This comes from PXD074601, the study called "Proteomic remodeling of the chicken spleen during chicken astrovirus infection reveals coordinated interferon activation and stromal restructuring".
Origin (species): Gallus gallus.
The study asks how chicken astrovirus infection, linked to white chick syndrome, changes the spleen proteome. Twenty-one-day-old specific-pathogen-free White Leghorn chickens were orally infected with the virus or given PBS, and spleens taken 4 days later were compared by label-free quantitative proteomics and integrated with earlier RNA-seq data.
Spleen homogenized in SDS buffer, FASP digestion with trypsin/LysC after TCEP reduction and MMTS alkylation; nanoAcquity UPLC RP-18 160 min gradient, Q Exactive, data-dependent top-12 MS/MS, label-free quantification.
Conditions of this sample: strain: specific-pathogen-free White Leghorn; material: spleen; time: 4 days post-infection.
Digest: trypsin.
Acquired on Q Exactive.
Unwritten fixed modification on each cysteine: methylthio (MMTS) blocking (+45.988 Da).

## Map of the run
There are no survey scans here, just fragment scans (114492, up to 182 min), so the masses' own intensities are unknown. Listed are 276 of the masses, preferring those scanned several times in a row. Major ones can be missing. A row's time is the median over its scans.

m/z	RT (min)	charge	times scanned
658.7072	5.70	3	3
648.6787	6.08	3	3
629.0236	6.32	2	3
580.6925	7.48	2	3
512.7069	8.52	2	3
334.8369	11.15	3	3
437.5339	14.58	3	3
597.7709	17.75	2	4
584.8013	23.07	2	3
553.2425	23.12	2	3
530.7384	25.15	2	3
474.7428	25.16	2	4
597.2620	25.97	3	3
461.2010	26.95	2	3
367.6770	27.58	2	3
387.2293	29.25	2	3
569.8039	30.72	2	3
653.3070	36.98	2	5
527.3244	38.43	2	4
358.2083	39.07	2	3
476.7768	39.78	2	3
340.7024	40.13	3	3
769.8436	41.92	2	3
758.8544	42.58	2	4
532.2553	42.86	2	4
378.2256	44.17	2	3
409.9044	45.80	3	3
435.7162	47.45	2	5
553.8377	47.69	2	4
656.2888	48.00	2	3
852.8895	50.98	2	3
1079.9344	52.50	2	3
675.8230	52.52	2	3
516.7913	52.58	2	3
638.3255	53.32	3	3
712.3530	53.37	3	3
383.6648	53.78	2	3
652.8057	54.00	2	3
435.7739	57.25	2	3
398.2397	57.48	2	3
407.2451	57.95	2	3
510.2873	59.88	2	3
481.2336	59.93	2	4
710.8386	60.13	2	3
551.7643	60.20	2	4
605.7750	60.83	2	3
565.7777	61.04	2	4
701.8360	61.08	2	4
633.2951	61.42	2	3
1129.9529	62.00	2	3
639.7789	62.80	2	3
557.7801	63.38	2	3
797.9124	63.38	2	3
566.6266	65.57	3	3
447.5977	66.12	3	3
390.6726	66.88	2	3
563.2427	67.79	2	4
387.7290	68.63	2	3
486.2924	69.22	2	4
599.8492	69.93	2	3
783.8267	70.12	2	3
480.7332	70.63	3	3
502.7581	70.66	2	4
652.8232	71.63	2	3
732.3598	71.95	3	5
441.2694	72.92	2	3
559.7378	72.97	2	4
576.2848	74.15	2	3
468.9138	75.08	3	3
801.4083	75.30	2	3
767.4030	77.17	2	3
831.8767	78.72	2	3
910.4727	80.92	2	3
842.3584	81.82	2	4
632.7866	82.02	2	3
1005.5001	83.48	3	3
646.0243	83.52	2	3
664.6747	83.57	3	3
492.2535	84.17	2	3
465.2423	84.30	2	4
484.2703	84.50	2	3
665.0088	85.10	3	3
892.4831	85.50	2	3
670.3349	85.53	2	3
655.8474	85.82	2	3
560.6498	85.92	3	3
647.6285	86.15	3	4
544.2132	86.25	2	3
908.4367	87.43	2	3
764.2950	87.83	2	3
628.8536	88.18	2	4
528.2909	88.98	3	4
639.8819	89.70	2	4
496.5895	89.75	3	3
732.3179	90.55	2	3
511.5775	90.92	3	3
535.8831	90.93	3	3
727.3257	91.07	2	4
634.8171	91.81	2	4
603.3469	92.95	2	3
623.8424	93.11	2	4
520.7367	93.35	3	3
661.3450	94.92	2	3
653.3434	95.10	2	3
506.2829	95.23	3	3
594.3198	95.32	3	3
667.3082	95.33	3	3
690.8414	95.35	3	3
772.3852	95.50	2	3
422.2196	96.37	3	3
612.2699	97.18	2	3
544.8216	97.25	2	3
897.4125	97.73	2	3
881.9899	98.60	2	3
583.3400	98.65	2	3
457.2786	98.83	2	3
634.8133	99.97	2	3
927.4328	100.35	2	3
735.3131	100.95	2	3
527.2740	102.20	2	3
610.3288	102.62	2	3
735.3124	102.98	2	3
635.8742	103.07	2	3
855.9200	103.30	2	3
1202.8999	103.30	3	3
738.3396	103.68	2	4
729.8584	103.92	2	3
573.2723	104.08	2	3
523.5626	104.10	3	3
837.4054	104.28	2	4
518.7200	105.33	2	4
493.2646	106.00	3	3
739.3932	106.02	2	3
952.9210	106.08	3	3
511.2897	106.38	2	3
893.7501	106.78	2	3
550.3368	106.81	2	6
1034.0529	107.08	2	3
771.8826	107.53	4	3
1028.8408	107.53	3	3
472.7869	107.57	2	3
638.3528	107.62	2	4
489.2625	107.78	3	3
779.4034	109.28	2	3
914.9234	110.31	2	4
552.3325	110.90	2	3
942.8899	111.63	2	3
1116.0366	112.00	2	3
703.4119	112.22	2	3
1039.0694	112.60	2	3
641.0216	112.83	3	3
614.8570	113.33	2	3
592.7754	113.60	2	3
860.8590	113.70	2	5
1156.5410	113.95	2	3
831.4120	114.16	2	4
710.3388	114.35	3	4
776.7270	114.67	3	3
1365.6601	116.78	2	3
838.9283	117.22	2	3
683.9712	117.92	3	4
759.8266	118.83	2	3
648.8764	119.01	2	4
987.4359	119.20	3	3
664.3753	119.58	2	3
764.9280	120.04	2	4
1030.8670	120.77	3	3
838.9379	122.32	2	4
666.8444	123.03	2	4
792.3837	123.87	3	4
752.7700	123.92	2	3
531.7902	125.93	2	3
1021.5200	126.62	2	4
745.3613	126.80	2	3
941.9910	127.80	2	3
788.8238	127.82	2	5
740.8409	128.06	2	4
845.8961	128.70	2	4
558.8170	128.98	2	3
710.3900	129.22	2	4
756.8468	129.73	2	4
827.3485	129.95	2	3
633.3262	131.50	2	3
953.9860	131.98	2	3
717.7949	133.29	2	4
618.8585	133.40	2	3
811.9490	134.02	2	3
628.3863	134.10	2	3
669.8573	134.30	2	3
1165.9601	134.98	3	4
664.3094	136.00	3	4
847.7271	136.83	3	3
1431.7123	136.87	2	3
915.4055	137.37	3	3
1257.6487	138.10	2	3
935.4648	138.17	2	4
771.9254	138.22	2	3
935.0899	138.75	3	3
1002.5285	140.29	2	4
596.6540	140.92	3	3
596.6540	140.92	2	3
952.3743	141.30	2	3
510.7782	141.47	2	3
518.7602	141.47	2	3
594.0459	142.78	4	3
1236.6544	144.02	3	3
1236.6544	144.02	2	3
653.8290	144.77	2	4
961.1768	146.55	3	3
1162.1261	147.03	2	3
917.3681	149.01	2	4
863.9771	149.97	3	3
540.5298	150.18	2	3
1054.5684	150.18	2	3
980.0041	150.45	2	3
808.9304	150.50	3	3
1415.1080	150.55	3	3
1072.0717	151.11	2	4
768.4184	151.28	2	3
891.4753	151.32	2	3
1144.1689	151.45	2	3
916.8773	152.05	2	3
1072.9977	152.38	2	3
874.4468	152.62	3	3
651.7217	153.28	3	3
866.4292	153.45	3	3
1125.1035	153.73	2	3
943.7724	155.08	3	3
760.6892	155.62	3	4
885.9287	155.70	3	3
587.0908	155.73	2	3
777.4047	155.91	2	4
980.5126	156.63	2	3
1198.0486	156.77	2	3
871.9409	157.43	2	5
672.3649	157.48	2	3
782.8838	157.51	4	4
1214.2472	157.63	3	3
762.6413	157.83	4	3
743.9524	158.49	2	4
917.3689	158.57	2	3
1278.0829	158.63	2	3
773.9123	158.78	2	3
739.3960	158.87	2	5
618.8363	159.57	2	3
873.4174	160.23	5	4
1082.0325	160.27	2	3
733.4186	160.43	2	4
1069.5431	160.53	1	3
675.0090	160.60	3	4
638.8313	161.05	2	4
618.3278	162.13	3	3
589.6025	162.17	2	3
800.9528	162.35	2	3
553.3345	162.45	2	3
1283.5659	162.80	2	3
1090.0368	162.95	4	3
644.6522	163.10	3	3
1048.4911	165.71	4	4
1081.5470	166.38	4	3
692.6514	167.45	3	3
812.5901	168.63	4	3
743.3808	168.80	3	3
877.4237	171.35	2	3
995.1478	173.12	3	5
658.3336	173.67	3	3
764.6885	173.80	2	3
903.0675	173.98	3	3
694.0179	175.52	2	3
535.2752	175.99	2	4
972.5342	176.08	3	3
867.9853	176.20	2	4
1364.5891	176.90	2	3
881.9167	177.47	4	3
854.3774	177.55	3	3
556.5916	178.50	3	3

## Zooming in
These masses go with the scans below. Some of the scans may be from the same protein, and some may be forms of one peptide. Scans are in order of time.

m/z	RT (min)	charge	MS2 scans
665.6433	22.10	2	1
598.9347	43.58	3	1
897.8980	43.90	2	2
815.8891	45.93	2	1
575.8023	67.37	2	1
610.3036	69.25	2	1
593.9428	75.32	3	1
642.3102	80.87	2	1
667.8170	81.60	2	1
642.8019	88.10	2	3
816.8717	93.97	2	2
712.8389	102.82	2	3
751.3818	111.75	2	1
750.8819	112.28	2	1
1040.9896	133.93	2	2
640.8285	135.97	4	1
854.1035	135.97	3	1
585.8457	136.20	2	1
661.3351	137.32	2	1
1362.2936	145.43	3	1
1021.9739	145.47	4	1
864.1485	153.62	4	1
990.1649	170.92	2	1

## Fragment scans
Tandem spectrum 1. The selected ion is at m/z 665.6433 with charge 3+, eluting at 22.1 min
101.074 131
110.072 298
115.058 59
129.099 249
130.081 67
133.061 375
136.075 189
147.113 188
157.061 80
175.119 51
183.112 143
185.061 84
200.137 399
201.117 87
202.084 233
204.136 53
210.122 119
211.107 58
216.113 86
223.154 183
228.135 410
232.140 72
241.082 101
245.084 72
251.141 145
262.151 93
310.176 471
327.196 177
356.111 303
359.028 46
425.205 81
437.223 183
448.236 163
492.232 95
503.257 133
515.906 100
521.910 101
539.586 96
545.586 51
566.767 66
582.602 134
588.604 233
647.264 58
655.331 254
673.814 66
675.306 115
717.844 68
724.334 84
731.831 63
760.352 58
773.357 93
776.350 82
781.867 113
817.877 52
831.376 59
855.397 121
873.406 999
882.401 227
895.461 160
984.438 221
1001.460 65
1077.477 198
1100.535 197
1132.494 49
Sequence: SNNTSKPSHSVDAHTAEVN (weak, 55%)
Fragment assignments:
ion	m/z
immonium H	110.072
y1	133.061
b2	202.084
y13-17^2	673.814
y7-17	724.334
b14^2	731.831
b15-18^2	773.357
b16^2	817.877
b17-18^2	873.406
b17^2	882.401

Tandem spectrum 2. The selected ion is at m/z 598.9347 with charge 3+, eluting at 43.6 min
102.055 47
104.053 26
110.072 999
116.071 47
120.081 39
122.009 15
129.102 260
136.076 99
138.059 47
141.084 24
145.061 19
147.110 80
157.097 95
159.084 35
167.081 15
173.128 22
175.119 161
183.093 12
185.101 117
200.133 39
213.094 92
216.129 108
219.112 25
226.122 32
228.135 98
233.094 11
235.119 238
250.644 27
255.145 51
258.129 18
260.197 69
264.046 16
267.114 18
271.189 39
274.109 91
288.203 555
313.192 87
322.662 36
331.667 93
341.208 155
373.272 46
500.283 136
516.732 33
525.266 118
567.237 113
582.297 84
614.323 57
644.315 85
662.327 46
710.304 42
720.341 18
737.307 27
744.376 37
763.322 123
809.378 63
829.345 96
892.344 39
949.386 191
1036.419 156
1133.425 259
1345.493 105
Sequence: HPSKPDPSGECNPDLR (very strong, 99%)
Fragment assignments:
ion	m/z
immonium E	102.055
immonium H	110.072
int(SG)	145.061
y1	175.119
b2	235.119
y4^2	250.644
int(CN)	264.046
y2	288.203
b6-18^2	322.662
b6^2	331.667
y4	500.283
int(PSKPD)	525.266
y10^2	567.237
y5	614.323
b6-18	644.315
b6	662.327
y6	763.322
y8	949.386
y9	1036.419

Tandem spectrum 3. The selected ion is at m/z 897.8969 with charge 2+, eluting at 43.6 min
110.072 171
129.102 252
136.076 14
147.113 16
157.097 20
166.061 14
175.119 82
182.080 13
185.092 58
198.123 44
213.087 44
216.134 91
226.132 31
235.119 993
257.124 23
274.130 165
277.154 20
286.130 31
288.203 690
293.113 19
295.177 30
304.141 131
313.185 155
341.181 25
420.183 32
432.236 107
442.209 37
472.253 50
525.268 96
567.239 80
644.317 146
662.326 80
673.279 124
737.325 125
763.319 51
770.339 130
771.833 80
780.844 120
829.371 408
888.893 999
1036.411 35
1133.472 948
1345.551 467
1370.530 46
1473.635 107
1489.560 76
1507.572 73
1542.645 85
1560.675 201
Same neutral mass as scan 2, at another charge and at about the same time. The peaks in common include scan 2's b2, b6, y1, y2, y6, y9 and y10^2.
Sequence: HPSKPDPSGECNPDLR (very strong, 99%)
Fragment assignments:
ion	m/z
immonium H	110.072
int(PS-28)	157.097
y1	175.119
int(PS)	185.092
int(SK-18)	198.123
int(PD)	213.087
int(SK)	216.134
b2	235.119
y2	288.203
int(PSK-18)	295.177
b3-18	304.141
int(PSK)	313.185
int(KPD)	341.181
b4-18	432.236
int(PSKPD)	525.268
y10^2	567.239
b6-18	644.317
b6	662.326
y12^2	673.279
y13^2	737.325
y6	763.319
y14-18^2	771.833
y14^2	780.844
y15^2	829.371
p-18^2	888.893
y9	1036.411
y10	1133.472
y12	1345.551
y13	1473.635
y14	1560.675

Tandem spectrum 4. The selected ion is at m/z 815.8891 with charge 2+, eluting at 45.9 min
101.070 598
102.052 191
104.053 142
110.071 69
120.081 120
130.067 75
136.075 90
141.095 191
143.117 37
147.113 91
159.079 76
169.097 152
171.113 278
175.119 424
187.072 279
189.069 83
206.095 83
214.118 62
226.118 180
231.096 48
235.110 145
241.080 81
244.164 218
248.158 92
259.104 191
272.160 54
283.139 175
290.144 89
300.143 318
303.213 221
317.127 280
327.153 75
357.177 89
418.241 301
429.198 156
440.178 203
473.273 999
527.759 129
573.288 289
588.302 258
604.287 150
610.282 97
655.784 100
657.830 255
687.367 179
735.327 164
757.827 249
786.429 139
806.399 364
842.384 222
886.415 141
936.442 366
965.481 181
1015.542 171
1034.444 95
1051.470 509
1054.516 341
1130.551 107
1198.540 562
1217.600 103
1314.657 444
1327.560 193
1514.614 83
Sequence: MGQPSDGTAVVDPQTK (very strong, 99%)
Fragment assignments:
ion	m/z
immonium Q	101.070
immonium M	104.053
y1	147.113
b2	189.069
y2	248.158
int(TAV)	272.160
int(GQP)	283.139
b3	317.127
y4	473.273
y5	588.302
y13^2	657.830
y6	687.367
y7	786.429
y10	1015.542
y11	1130.551
y12	1217.600
y13	1314.657

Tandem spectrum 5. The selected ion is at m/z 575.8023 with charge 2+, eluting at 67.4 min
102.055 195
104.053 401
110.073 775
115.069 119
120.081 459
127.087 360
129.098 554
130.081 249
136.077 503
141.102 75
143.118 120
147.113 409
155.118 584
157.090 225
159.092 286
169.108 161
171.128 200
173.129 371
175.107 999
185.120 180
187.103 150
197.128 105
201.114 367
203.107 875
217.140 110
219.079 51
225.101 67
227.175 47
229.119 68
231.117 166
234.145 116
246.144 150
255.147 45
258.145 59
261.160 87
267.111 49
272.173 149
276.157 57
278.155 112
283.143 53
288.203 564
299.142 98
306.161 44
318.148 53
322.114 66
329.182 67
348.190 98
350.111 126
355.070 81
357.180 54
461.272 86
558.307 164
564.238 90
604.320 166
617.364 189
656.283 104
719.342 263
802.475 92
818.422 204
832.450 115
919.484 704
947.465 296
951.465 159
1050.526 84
Sequence: VMSNTLTDLR via the M+1 peak (very strong, 99%)
Fragment assignments:
ion	m/z
immonium M	104.053
b2	231.117
y2	288.203
b3	318.148
y5	617.364
y7	832.450
y8	919.484
y9	1050.526

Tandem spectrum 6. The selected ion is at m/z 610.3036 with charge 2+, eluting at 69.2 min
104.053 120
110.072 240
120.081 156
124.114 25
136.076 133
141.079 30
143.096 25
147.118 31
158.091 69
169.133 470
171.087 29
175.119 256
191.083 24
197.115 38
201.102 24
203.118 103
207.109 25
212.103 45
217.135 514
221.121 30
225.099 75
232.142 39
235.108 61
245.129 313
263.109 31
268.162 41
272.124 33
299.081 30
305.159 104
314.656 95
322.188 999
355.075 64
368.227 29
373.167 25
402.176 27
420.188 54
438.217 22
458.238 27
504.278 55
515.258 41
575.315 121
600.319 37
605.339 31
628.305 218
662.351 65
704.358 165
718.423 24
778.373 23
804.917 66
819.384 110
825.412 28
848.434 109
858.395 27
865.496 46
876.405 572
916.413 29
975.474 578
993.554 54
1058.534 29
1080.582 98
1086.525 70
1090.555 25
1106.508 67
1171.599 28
Sequence: LMVGDEASELR (very strong, 99%)
Fragment assignments:
ion	m/z
immonium M	104.053
y1-17	158.091
y1	175.119
a2	217.135
b2	245.129
int(VGD)	272.124
y4	504.278
y5	575.315
y6	704.358
y7	819.384
y8-18	858.395
y8	876.405
y9	975.474
y10	1106.508

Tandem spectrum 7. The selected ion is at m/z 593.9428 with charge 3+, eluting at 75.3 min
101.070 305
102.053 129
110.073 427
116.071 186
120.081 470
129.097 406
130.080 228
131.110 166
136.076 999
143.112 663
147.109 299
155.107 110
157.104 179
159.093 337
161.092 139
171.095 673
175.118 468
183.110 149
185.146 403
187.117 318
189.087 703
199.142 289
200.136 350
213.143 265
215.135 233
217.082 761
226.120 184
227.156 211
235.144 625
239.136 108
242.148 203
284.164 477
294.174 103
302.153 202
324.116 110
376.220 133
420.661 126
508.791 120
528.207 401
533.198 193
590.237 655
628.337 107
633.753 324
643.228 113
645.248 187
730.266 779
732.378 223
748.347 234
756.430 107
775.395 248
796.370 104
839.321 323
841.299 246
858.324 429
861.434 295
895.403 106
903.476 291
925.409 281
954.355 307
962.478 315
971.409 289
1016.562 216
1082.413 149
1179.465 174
Sequence: STLLVSPQDGHSYACR (very strong, 99%)
Fragment assignments:
ion	m/z
immonium Q	101.070
immonium H	110.073
immonium Y	136.076
a2	161.092
y1	175.118
b2	189.087
b3-18	284.164
y2	324.116
y9-17^2	533.198
y10^2	590.237
y11^2	633.753
y5	645.248
y14^2	796.370
y7	839.321
y8	954.355
y9	1082.413
y10	1179.465

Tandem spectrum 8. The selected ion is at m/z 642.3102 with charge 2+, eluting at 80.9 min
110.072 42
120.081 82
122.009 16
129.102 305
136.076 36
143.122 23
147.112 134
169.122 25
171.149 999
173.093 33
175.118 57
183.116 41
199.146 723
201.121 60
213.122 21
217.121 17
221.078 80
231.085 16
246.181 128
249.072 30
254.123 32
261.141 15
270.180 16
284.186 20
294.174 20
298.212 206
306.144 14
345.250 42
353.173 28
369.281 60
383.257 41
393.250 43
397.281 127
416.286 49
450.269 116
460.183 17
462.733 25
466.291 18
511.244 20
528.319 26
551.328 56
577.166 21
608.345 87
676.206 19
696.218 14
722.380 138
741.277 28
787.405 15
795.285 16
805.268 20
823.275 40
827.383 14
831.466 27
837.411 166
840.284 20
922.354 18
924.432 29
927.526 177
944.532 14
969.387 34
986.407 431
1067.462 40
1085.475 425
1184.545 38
Sequence: VVVCDNGTGFVK (very strong, 99%)
Fragment assignments:
ion	m/z
immonium F	120.081
y1-18	129.102
y1	147.112
a2	171.149
b2	199.146
int(VC-28)	221.078
y2	246.181
int(VC)	249.072
b3	298.212
int(TGF)	306.144
y3	393.250
y4	450.269
y6	608.345
y7	722.380
y8	837.411
y9-17	969.387
y9	986.407
y10-18	1067.462
y10	1085.475
y11	1184.545

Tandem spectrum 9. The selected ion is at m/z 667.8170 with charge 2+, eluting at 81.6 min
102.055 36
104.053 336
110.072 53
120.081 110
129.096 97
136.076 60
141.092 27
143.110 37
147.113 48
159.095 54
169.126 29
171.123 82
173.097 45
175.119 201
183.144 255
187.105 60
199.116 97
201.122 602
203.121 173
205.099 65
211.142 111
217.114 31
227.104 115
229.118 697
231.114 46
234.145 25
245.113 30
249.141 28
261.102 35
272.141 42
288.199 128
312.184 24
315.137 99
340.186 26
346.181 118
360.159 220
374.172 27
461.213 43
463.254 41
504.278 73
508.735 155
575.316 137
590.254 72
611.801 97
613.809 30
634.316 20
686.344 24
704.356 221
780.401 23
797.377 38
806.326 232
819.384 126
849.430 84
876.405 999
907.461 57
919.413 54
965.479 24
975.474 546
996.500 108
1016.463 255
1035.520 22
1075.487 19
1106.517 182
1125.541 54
Against scan 6, the neutral mass is about 115.03 Da heavier. Shared peaks include that scan's y1, y4, y5, y6, y7, y8, y9 and y10. Shifted by that mass: scan 6's b2 to 360.159 (b3 here).
Sequence: DLMVGDEASELR (very strong, 99%)
Fragment assignments:
ion	m/z
immonium E	102.055
immonium M	104.053
y1	175.119
a2	201.122
int(MV-28)	203.121
b2	229.118
int(MV)	231.114
y2	288.199
b3	360.159
y4	504.278
y5	575.316
y6-18	686.344
y6	704.356
y7	819.384
y8	876.405
y9	975.474
y10	1106.517
Apparently also in the isolation window: LPEFGESISAASK (2+, m/z 668.34): y1 147.113, b2 211.142, y2 234.145, b3 340.186, y5 463.254, y9 849.430, y10 996.500, y11 1125.541

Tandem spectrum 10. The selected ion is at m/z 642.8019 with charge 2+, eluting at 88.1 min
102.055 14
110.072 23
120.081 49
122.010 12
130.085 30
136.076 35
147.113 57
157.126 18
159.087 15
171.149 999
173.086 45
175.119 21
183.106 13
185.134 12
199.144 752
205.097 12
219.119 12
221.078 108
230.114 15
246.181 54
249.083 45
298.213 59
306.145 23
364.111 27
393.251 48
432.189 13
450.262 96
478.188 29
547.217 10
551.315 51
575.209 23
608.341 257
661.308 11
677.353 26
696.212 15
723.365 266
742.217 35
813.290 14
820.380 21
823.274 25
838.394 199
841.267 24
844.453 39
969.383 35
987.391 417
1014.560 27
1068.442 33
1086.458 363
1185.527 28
Relative to scan 8, the neutral mass is about 0.98 Da heavier. Recurring here: that scan's b2, b3, y1, y2, y3 and y6. Moved by the same mass: scan 8's y7 to 723.365, y8 to 838.394, y9 to 987.391, y10 to 1086.458, y11 to 1185.527.
Sequence: VVVCDN(+0.98)GTGFVK (very strong, 99%)
Fragment assignments:
ion	m/z
immonium F	120.081
y1-17	130.085
y1	147.113
a2	171.149
b2	199.144
int(GF)	205.097
y2	246.181
b3	298.213
int(TGF)	306.145
y3	393.251
y5	551.315
y6	608.341
y7	723.365
y8-18	820.380
y8	838.394
y9-18	969.383
y9	987.391
y10-18	1068.442
y10	1086.458
y11	1185.527

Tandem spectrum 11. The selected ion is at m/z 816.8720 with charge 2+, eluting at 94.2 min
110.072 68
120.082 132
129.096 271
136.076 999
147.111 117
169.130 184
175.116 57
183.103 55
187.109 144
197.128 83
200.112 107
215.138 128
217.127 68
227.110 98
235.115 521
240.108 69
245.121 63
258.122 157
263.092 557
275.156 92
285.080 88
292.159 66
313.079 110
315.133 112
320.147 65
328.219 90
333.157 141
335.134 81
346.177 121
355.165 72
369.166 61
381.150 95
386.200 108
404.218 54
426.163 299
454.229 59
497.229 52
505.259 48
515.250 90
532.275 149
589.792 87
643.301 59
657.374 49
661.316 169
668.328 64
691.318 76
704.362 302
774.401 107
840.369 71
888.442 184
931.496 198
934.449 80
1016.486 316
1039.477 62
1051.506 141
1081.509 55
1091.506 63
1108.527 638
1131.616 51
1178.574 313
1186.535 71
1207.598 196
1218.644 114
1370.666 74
Sequence: LCYVGYNIEQEQK (very strong, 99%)
Fragment assignments:
ion	m/z
immonium Y	136.076
y1	147.111
b2	263.092
int(GYN)	335.134
y3-18	386.200
y3	404.218
y4-17	515.250
y4	532.275
y5-18	643.301
y5	661.316
y6	774.401
y7	888.442
y8	1051.506
y9-17	1091.506
y9	1108.527
y10	1207.598
y11	1370.666

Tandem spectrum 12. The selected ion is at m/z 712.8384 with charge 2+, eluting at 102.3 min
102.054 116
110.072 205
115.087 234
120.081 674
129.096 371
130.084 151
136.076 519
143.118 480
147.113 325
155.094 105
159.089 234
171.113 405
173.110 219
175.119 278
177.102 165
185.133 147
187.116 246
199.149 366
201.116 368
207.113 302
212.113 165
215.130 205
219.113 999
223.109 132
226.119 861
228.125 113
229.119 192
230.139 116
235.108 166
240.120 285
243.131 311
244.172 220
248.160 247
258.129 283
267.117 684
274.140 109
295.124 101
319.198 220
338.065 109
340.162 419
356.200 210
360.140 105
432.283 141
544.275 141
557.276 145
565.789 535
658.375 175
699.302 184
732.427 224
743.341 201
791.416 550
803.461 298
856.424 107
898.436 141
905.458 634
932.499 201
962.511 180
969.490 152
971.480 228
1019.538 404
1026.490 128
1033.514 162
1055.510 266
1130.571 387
Sequence: YMPQNPCIIATK (very strong, 99%)
Fragment assignments:
ion	m/z
y1-17	130.084
immonium Y	136.076
y1	147.113
y2	248.160
a2	267.117
y3	319.198
int(PQN)	340.162
int(PCI)	360.140
y4	432.283
y10-17^2	557.276
y10^2	565.789
y7	791.416
y8	905.458
y9	1033.514
y10	1130.571

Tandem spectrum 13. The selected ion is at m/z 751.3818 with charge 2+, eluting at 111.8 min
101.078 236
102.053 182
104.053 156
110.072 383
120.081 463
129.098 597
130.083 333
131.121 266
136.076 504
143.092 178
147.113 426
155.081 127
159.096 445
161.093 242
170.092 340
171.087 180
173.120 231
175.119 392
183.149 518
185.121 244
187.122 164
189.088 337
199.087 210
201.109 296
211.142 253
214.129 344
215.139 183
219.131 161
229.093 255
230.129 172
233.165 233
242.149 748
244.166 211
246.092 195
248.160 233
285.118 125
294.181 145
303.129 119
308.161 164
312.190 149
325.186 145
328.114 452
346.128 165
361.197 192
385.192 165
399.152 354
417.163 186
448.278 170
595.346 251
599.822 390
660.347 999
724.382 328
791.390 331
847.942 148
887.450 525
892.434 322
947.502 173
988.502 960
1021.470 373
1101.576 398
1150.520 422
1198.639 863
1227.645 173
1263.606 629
Sequence: TSNPLTYEFSLTK via the M+1 peak (very strong, 99%)
Fragment assignments:
ion	m/z
immonium F	120.081
immonium Y	136.076
y1	147.113
a2	161.093
b2	189.088
y2	248.160
b3-18	285.118
int(PLT-18)	294.181
b3	303.129
int(PLT)	312.190
int(NPL)	325.186
y4	448.278
y5	595.346
y10^2	599.822
y6	724.382
y7	887.450
y8	988.502
y9	1101.576
y10	1198.639

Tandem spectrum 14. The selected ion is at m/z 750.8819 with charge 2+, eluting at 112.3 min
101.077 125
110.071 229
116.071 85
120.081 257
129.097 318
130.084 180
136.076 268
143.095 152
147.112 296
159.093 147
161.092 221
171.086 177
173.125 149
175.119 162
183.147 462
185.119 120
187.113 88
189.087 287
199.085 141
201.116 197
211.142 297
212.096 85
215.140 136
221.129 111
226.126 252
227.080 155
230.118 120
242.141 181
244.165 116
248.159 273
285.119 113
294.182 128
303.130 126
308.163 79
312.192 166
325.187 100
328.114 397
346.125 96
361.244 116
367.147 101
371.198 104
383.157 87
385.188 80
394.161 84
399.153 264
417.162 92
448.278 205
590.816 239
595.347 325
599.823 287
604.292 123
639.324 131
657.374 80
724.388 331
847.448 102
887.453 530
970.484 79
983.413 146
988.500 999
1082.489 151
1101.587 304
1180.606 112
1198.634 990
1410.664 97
Sequence: TSNPLTYEFSLTK (very strong, 99%)
Fragment assignments:
ion	m/z
immonium F	120.081
y1-17	130.084
immonium Y	136.076
y1	147.112
a2	161.092
b2	189.087
int(PL)	211.142
int(LT)	215.140
y2	248.159
b3-18	285.119
int(PLT-18)	294.182
b3	303.130
int(PLT)	312.192
int(NPL)	325.187
y3	361.244
b4-17	383.157
int(TYE)	394.161
y4	448.278
y10-18^2	590.816
y5	595.347
y10^2	599.823
y6	724.388
y7	887.453
y8-18	970.484
y8	988.500
y9	1101.587
y10	1198.634

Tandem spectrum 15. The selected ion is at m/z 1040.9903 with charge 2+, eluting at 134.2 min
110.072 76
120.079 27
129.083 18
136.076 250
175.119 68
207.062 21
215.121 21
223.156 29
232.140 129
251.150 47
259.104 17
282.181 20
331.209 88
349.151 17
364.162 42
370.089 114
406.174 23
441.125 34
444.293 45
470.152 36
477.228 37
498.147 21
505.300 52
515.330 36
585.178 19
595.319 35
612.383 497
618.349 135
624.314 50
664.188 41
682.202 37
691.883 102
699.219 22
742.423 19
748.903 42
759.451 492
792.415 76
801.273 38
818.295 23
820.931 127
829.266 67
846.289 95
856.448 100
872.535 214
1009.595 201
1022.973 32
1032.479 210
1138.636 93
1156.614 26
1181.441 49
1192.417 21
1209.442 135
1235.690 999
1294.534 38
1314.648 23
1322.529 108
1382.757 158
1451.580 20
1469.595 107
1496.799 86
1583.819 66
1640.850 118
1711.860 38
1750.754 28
Sequence: CGYAGSNFPEHIFPALVGR (very strong, 99%)
Fragment assignments:
ion	m/z
immonium H	110.072
immonium F	120.079
immonium Y	136.076
y1	175.119
int(HI-28)	223.156
y2	232.140
int(HI)	251.150
int(GSN)	259.104
int(PAL)	282.181
y3	331.209
int(SNF)	349.151
int(PEH)	364.162
b3	370.089
int(GSNF)	406.174
b4	441.125
y4	444.293
a5	470.152
b5	498.147
y9^2	505.300
y5	515.330
b6	585.178
y6	612.383
y11^2	618.349
int(PEHIF)	624.314
b7-17	682.202
y12^2	691.883
b7	699.219
y7-17	742.423
y13^2	748.903
y7	759.451
y14^2	792.415
a8	818.295
y15^2	820.931
b8-17	829.266
b8	846.289
y16^2	856.448
y8	872.535
y9	1009.595
p-17^2	1032.479
y10	1138.636
a11	1181.441
b11-17	1192.417
b11	1209.442
y11	1235.690
a12	1294.534
b12	1322.529
y12	1382.757
b13-18	1451.580
b13	1469.595
y13	1496.799
y14	1583.819
y15	1640.850

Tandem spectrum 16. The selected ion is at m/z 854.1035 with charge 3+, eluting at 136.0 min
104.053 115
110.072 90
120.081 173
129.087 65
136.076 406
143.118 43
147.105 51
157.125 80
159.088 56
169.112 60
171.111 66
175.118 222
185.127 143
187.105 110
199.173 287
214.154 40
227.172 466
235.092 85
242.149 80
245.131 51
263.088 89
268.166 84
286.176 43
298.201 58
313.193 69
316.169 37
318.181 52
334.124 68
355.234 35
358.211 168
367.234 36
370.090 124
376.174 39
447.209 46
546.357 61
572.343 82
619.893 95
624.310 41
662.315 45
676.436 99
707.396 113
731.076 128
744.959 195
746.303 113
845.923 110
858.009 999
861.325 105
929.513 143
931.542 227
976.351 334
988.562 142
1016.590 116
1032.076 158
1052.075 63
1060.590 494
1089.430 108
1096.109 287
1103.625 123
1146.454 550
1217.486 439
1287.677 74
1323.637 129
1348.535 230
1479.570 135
Compared with scan 15, the neutral mass is about 479.32 Da heavier. Shared peaks include scan 15's b3 and y1. Moved by the same mass, divided by the ion's charge: that scan's y9^2 to 744.959 (y13^2 here), y11^2 to 858.009 (y15^2 here), y12^2 to 931.542 (y16^2 here), y13^2 to 988.562 (y17^2 here), y14^2 to 1032.076 (y18^2 here).
Sequence: CGYAGSNFPEHIFPALVGRPIIR (very strong, 99%)
Fragment assignments:
ion	m/z
immonium H	110.072
immonium F	120.081
immonium Y	136.076
y1	175.118
int(AL)	185.127
int(IFP)	358.211
b3	370.090
y10^2	546.357
y11^2	619.893
int(PEHIF)	624.310
y12^2	676.436
y20^3	731.076
y13^2	744.959
y15^2	858.009
y16^2	931.542
y17^2	988.562
y18^2	1032.076
y19-17^2	1052.075
y19^2	1060.590
y20^2	1096.109
Apparently also in the isolation window: LLMMAGIDDCYTSAR (2+, m/z 853.37): y7 861.325, y8 976.351, y9 1089.430, y10 1146.454, y11 1217.486, y12 1348.535, y13 1479.570

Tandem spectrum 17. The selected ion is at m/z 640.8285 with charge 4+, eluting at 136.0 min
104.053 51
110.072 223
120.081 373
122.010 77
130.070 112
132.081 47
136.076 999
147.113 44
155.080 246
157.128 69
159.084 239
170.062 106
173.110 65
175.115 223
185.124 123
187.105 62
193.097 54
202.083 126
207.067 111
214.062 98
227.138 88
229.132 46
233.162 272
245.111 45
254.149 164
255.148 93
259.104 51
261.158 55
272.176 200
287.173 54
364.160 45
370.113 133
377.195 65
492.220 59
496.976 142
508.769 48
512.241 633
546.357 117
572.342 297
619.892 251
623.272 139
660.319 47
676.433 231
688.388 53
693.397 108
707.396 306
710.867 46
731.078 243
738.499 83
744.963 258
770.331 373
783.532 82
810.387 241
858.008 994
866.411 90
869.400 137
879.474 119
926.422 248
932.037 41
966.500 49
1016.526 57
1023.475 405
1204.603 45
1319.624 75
Same neutral mass as scan 16, at another charge and at about the same time. The peaks in common include that scan's y10^2, y11^2, y12^2, y13^2, y15^2 and y20^3.
Sequence: CGYAGSNFPEHIFPALVGRPIIR (strong, 90%)
Fragment assignments:
ion	m/z
immonium H	110.072
immonium F	120.081
a1	122.010
immonium Y	136.076
int(SN)	202.083
int(GSN)	259.104
int(IF)	261.158
int(PEH)	364.160
y13^3	496.976
y10^2	546.357
y15^3	572.342
y11^2	619.892
y12^2	676.433
y18^3	688.388
y19^3	707.396
y20^3	731.078
y13^2	744.963
y15^2	858.008
b19-17^2	1023.475

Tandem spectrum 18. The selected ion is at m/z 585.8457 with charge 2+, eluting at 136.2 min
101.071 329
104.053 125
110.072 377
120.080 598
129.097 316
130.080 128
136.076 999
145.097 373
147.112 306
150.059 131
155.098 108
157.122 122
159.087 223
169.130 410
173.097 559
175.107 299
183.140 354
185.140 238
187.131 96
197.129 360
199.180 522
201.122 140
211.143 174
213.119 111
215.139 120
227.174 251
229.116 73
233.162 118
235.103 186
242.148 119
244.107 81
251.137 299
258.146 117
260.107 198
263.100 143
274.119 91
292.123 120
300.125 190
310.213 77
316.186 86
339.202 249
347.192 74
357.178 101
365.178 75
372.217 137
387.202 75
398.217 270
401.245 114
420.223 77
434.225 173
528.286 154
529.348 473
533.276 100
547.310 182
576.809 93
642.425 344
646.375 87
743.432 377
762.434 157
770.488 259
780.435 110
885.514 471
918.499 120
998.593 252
Sequence: TALDQLGALLR (very strong, 99%)
Fragment assignments:
ion	m/z
immonium Q	101.071
a2	145.097
y5	529.348
y6	642.425
y7	770.488
y8	885.514
y9	998.593
Apparently also in the isolation window: IHFPLATYAPVISAEK (3+, m/z 586.32): y1 147.112, y3 347.192, b3 398.217, y4 434.225, y5 547.310, y6 646.375, y7 743.432, b7 780.435

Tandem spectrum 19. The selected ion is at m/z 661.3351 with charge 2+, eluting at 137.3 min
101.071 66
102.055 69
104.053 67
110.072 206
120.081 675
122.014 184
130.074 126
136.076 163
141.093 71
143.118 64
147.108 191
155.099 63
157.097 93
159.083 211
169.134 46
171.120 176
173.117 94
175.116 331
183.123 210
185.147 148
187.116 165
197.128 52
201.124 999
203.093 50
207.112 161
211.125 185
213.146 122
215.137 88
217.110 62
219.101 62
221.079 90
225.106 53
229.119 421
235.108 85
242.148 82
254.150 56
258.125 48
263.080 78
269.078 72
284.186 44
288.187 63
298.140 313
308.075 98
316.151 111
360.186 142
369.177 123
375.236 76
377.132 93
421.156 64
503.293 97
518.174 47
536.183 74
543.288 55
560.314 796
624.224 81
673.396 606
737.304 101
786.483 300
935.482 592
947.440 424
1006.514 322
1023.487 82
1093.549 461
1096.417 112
Sequence: DLSACLLGQSLR (very strong, 99%)
Fragment assignments:
ion	m/z
immonium Q	101.071
y1	175.116
a2	201.124
b2	229.119
b3-18	298.140
int(SAC)	308.075
b3	316.151
b4-18	369.177
y3	375.236
int(LSAC)	421.156
y4	503.293
b5-18	518.174
b5	536.183
y5-17	543.288
y5	560.314
y6	673.396
y7	786.483
y8	935.482
b9	947.440
y9	1006.514
y10	1093.549

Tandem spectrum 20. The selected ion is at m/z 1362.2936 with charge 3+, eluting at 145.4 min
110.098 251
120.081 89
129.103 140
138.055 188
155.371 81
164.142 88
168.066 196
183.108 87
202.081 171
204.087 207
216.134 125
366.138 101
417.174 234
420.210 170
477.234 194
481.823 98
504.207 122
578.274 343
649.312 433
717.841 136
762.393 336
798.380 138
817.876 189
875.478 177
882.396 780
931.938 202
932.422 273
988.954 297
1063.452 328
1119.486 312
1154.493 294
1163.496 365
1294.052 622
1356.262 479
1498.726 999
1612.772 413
Sequence: SNNTSKPSHSVDAHTAEVNCLSFNPYSEFILATGSADK (strong, 90%)
Fragment assignments:
ion	m/z
immonium F	120.081
y1-18	129.103
b2	202.081
int(SK)	216.134
b4	417.174
y4	420.210
y5	477.234
b5	504.207
y6	578.274
y7	649.312
y8	762.393
b8-18	798.380
b16^2	817.876
y9	875.478
b17^2	882.396
b18^2	931.938
b19^2	988.954
b20^2	1063.452
b22-18^2	1154.493
b22^2	1163.496
b24^2	1294.052
p-18^3	1356.262
y14	1498.726
y15	1612.772

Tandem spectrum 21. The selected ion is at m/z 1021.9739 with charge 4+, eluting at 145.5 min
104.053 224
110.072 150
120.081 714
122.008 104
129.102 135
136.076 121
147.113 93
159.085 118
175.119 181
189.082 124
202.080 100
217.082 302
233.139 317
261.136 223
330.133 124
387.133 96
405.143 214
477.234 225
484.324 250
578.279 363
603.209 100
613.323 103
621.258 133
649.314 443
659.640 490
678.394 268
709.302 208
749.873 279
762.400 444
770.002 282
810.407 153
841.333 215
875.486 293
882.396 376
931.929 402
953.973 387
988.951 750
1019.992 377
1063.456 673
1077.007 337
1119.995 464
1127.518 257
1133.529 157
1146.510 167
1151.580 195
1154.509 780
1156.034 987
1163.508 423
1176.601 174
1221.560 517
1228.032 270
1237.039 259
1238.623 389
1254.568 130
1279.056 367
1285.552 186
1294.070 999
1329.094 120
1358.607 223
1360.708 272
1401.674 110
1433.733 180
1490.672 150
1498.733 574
Same neutral mass as scan 20, at another charge and at about the same time. Shared peaks include scan 20's b22^2, b24^2, y5, y6, y7, y8, y9 and y14.
Sequence: SNNTSKPSHSVDAHTAEVNCLSFNPYSEFILATGSADK (very strong, 99%)
Fragment assignments:
ion	m/z
immonium H	110.072
immonium F	120.081
y1-18	129.102
immonium Y	136.076
y1	147.113
b2	202.080
int(SE)	217.082
y5	477.234
y6	578.279
y7	649.314
b19^3	659.640
b20^3	709.302
y14^2	749.873
y8	762.400
y9	875.486
b17^2	882.396
b18^2	931.929
b19^2	988.951
b20^2	1063.456
b21^2	1119.995
y11	1151.580
b22-18^2	1154.509
b22^2	1163.508
b23-18^2	1228.032
b23^2	1237.039
y12	1238.623
b12	1254.568
b24-17^2	1285.552
b24^2	1294.070
y13	1401.674
y14	1498.733

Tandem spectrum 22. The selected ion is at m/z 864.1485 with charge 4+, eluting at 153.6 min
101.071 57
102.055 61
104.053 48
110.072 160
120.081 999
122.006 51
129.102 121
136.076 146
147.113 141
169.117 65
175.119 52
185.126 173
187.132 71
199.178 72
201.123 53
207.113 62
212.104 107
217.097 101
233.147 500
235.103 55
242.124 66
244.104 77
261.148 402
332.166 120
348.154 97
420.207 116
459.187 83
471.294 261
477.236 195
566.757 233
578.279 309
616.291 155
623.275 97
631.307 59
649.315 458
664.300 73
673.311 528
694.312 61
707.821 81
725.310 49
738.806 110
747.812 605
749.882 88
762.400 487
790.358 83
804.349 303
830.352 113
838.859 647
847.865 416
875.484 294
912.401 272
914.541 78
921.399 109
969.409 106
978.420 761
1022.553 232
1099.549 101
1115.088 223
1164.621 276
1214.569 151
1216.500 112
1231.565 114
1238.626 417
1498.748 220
Compared with scan 20, the neutral mass is about 631.29 Da lighter. Recurring here: that scan's y4, y5, y6, y7, y8, y9 and y14. Shifted by that mass, divided by the ion's charge: that scan's b17^2 to 566.757 (b11^2 here), b18^2 to 616.291 (b12^2 here), b19^2 to 673.311 (b13^2 here), b20^2 to 747.812 (b14^2 here), b22^2 to 847.865 (b16^2 here).
Sequence: PSHSVDAHTAEVNCLSFNPYSEFILATGSADK (very strong, 99%)
Fragment assignments:
ion	m/z
immonium E	102.055
immonium H	110.072
immonium F	120.081
y1-18	129.102
immonium Y	136.076
y1	147.113
int(LS)	201.123
int(NP)	212.104
int(PYS)	348.154
y4	420.207
y5	477.236
b11^2	566.757
y6	578.279
b12^2	616.291
b6	623.275
y7-18	631.307
y7	649.315
b13-18^2	664.300
b13^2	673.311
b7	694.312
b14-18^2	738.806
b14^2	747.812
y14^2	749.882
y8	762.400
b15^2	804.349
b16-18^2	838.859
b16^2	847.865
y9	875.484
b17-18^2	912.401
b17^2	921.399
b18-18^2	969.409
b18^2	978.420
y10	1022.553
b22^2	1216.500
b12	1231.565
y12	1238.626
y14	1498.748

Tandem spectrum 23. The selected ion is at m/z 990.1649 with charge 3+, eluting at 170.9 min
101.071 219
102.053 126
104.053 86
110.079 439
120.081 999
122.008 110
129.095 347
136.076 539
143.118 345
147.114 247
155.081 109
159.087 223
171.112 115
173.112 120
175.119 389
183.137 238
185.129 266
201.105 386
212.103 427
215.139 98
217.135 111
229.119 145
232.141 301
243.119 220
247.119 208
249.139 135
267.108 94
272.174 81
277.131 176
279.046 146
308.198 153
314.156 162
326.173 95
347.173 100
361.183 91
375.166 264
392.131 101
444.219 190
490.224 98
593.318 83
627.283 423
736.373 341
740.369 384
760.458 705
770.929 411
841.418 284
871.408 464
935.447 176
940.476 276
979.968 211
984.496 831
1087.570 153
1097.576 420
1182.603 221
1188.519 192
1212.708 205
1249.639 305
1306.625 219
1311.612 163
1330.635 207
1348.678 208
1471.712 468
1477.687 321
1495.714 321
Sequence: AVSGFLEHVFSSSFPNYILMLHEEGR via the M+2 peak (strong, 90%)
Fragment assignments:
ion	m/z
immonium E	102.053
immonium M	104.053
immonium F	120.081
immonium Y	136.076
a2	143.118
b2	171.112
y1	175.119
int(PN)	212.103
y2	232.141
int(EH)	267.108
y3	361.183
int(PNY)	375.166
b5-18	444.219
y4	490.224
y5	627.283
y12^2	736.373
y6	740.369
b8	841.418
y7	871.408
b17^2	935.447
b9	940.476
y8	984.496
b10	1087.570
y9	1097.576
b13-18	1330.635
y12	1471.712
b14-18	1477.687
b14	1495.714

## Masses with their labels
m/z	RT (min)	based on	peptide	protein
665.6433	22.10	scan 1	SNNTSKPSHSVDAHTAEVN (uncertain)	RBBP4, if the peptide is right
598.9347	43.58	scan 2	HPSKPDPSGECNPDLR	RBBP4 (or a close relative)
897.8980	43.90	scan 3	HPSKPDPSGECNPDLR	RBBP4 (or a close relative)
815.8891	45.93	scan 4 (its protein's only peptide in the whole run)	MGQPSDGTAVVDPQTK	CHDH (rests on one peptide)
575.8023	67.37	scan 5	VMSNTLTDLR via the M+1 peak	CD1F
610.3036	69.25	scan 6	LMVGDEASELR	ACTR2
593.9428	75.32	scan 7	STLLVSPQDGHSYACR	CD1F
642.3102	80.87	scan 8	VVVCDNGTGFVK	ACTR2
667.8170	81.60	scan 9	DLMVGDEASELR	ACTR2
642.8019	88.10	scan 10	VVVCDN(+0.98)GTGFVK	ACTR2
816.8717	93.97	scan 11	LCYVGYNIEQEQK	ACTR2
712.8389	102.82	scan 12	YMPQNPCIIATK	RBBP4
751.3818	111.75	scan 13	TSNPLTYEFSLTK via the M+1 peak	THY1
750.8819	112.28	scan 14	TSNPLTYEFSLTK	THY1
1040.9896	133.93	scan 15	CGYAGSNFPEHIFPALVGR	ACTR2
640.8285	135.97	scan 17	CGYAGSNFPEHIFPALVGRPIIR	ACTR2
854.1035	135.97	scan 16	CGYAGSNFPEHIFPALVGRPIIR	ACTR2
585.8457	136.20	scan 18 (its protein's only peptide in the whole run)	TALDQLGALLR	Choline/carnitine acyltransferase domain-containing protein (A0A8V0X299) (rests on one peptide)
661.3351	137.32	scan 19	DLSACLLGQSLR	THY1
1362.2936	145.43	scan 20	SNNTSKPSHSVDAHTAEVNCLSFNPYSEFILATGSADK	RBBP4
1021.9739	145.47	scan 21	SNNTSKPSHSVDAHTAEVNCLSFNPYSEFILATGSADK	RBBP4
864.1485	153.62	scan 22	PSHSVDAHTAEVNCLSFNPYSEFILATGSADK	RBBP4 (or a close relative)
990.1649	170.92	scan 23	AVSGFLEHVFSSSFPNYILMLHEEGR via the M+2 peak	CD1F

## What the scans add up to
- Scans 2, 3, 12, 20, 21 and 22: 4 peptides of Histone-binding protein RBBP4 (RBBP4, Q9W7I5). These scans cover residues 132-143, 157-172 and 259-296 of its 425 residues. 2 of the peptides could also come from a close relative. Scan 1 may belong here too.
- Scans 5, 7 and 23: 3 peptides of CD1f molecule (CD1F, A0A8V0XHL4). These scans cover residues 166-201 and 272-287 of its 394 residues.
- Scans 6, 8, 9, 10, 11, 15, 16 and 17: 6 peptides of Actin-related protein 2 (ACTR2, P53488). These scans cover residues 8-42, 54-65 and 220-232 of its 394 residues.
- Scans 13, 14 and 19: 2 peptides of Thy-1 membrane glycoprotein (THY1, A0A8V1A569). These scans cover residues 102-113 and 122-134 of its 239 residues.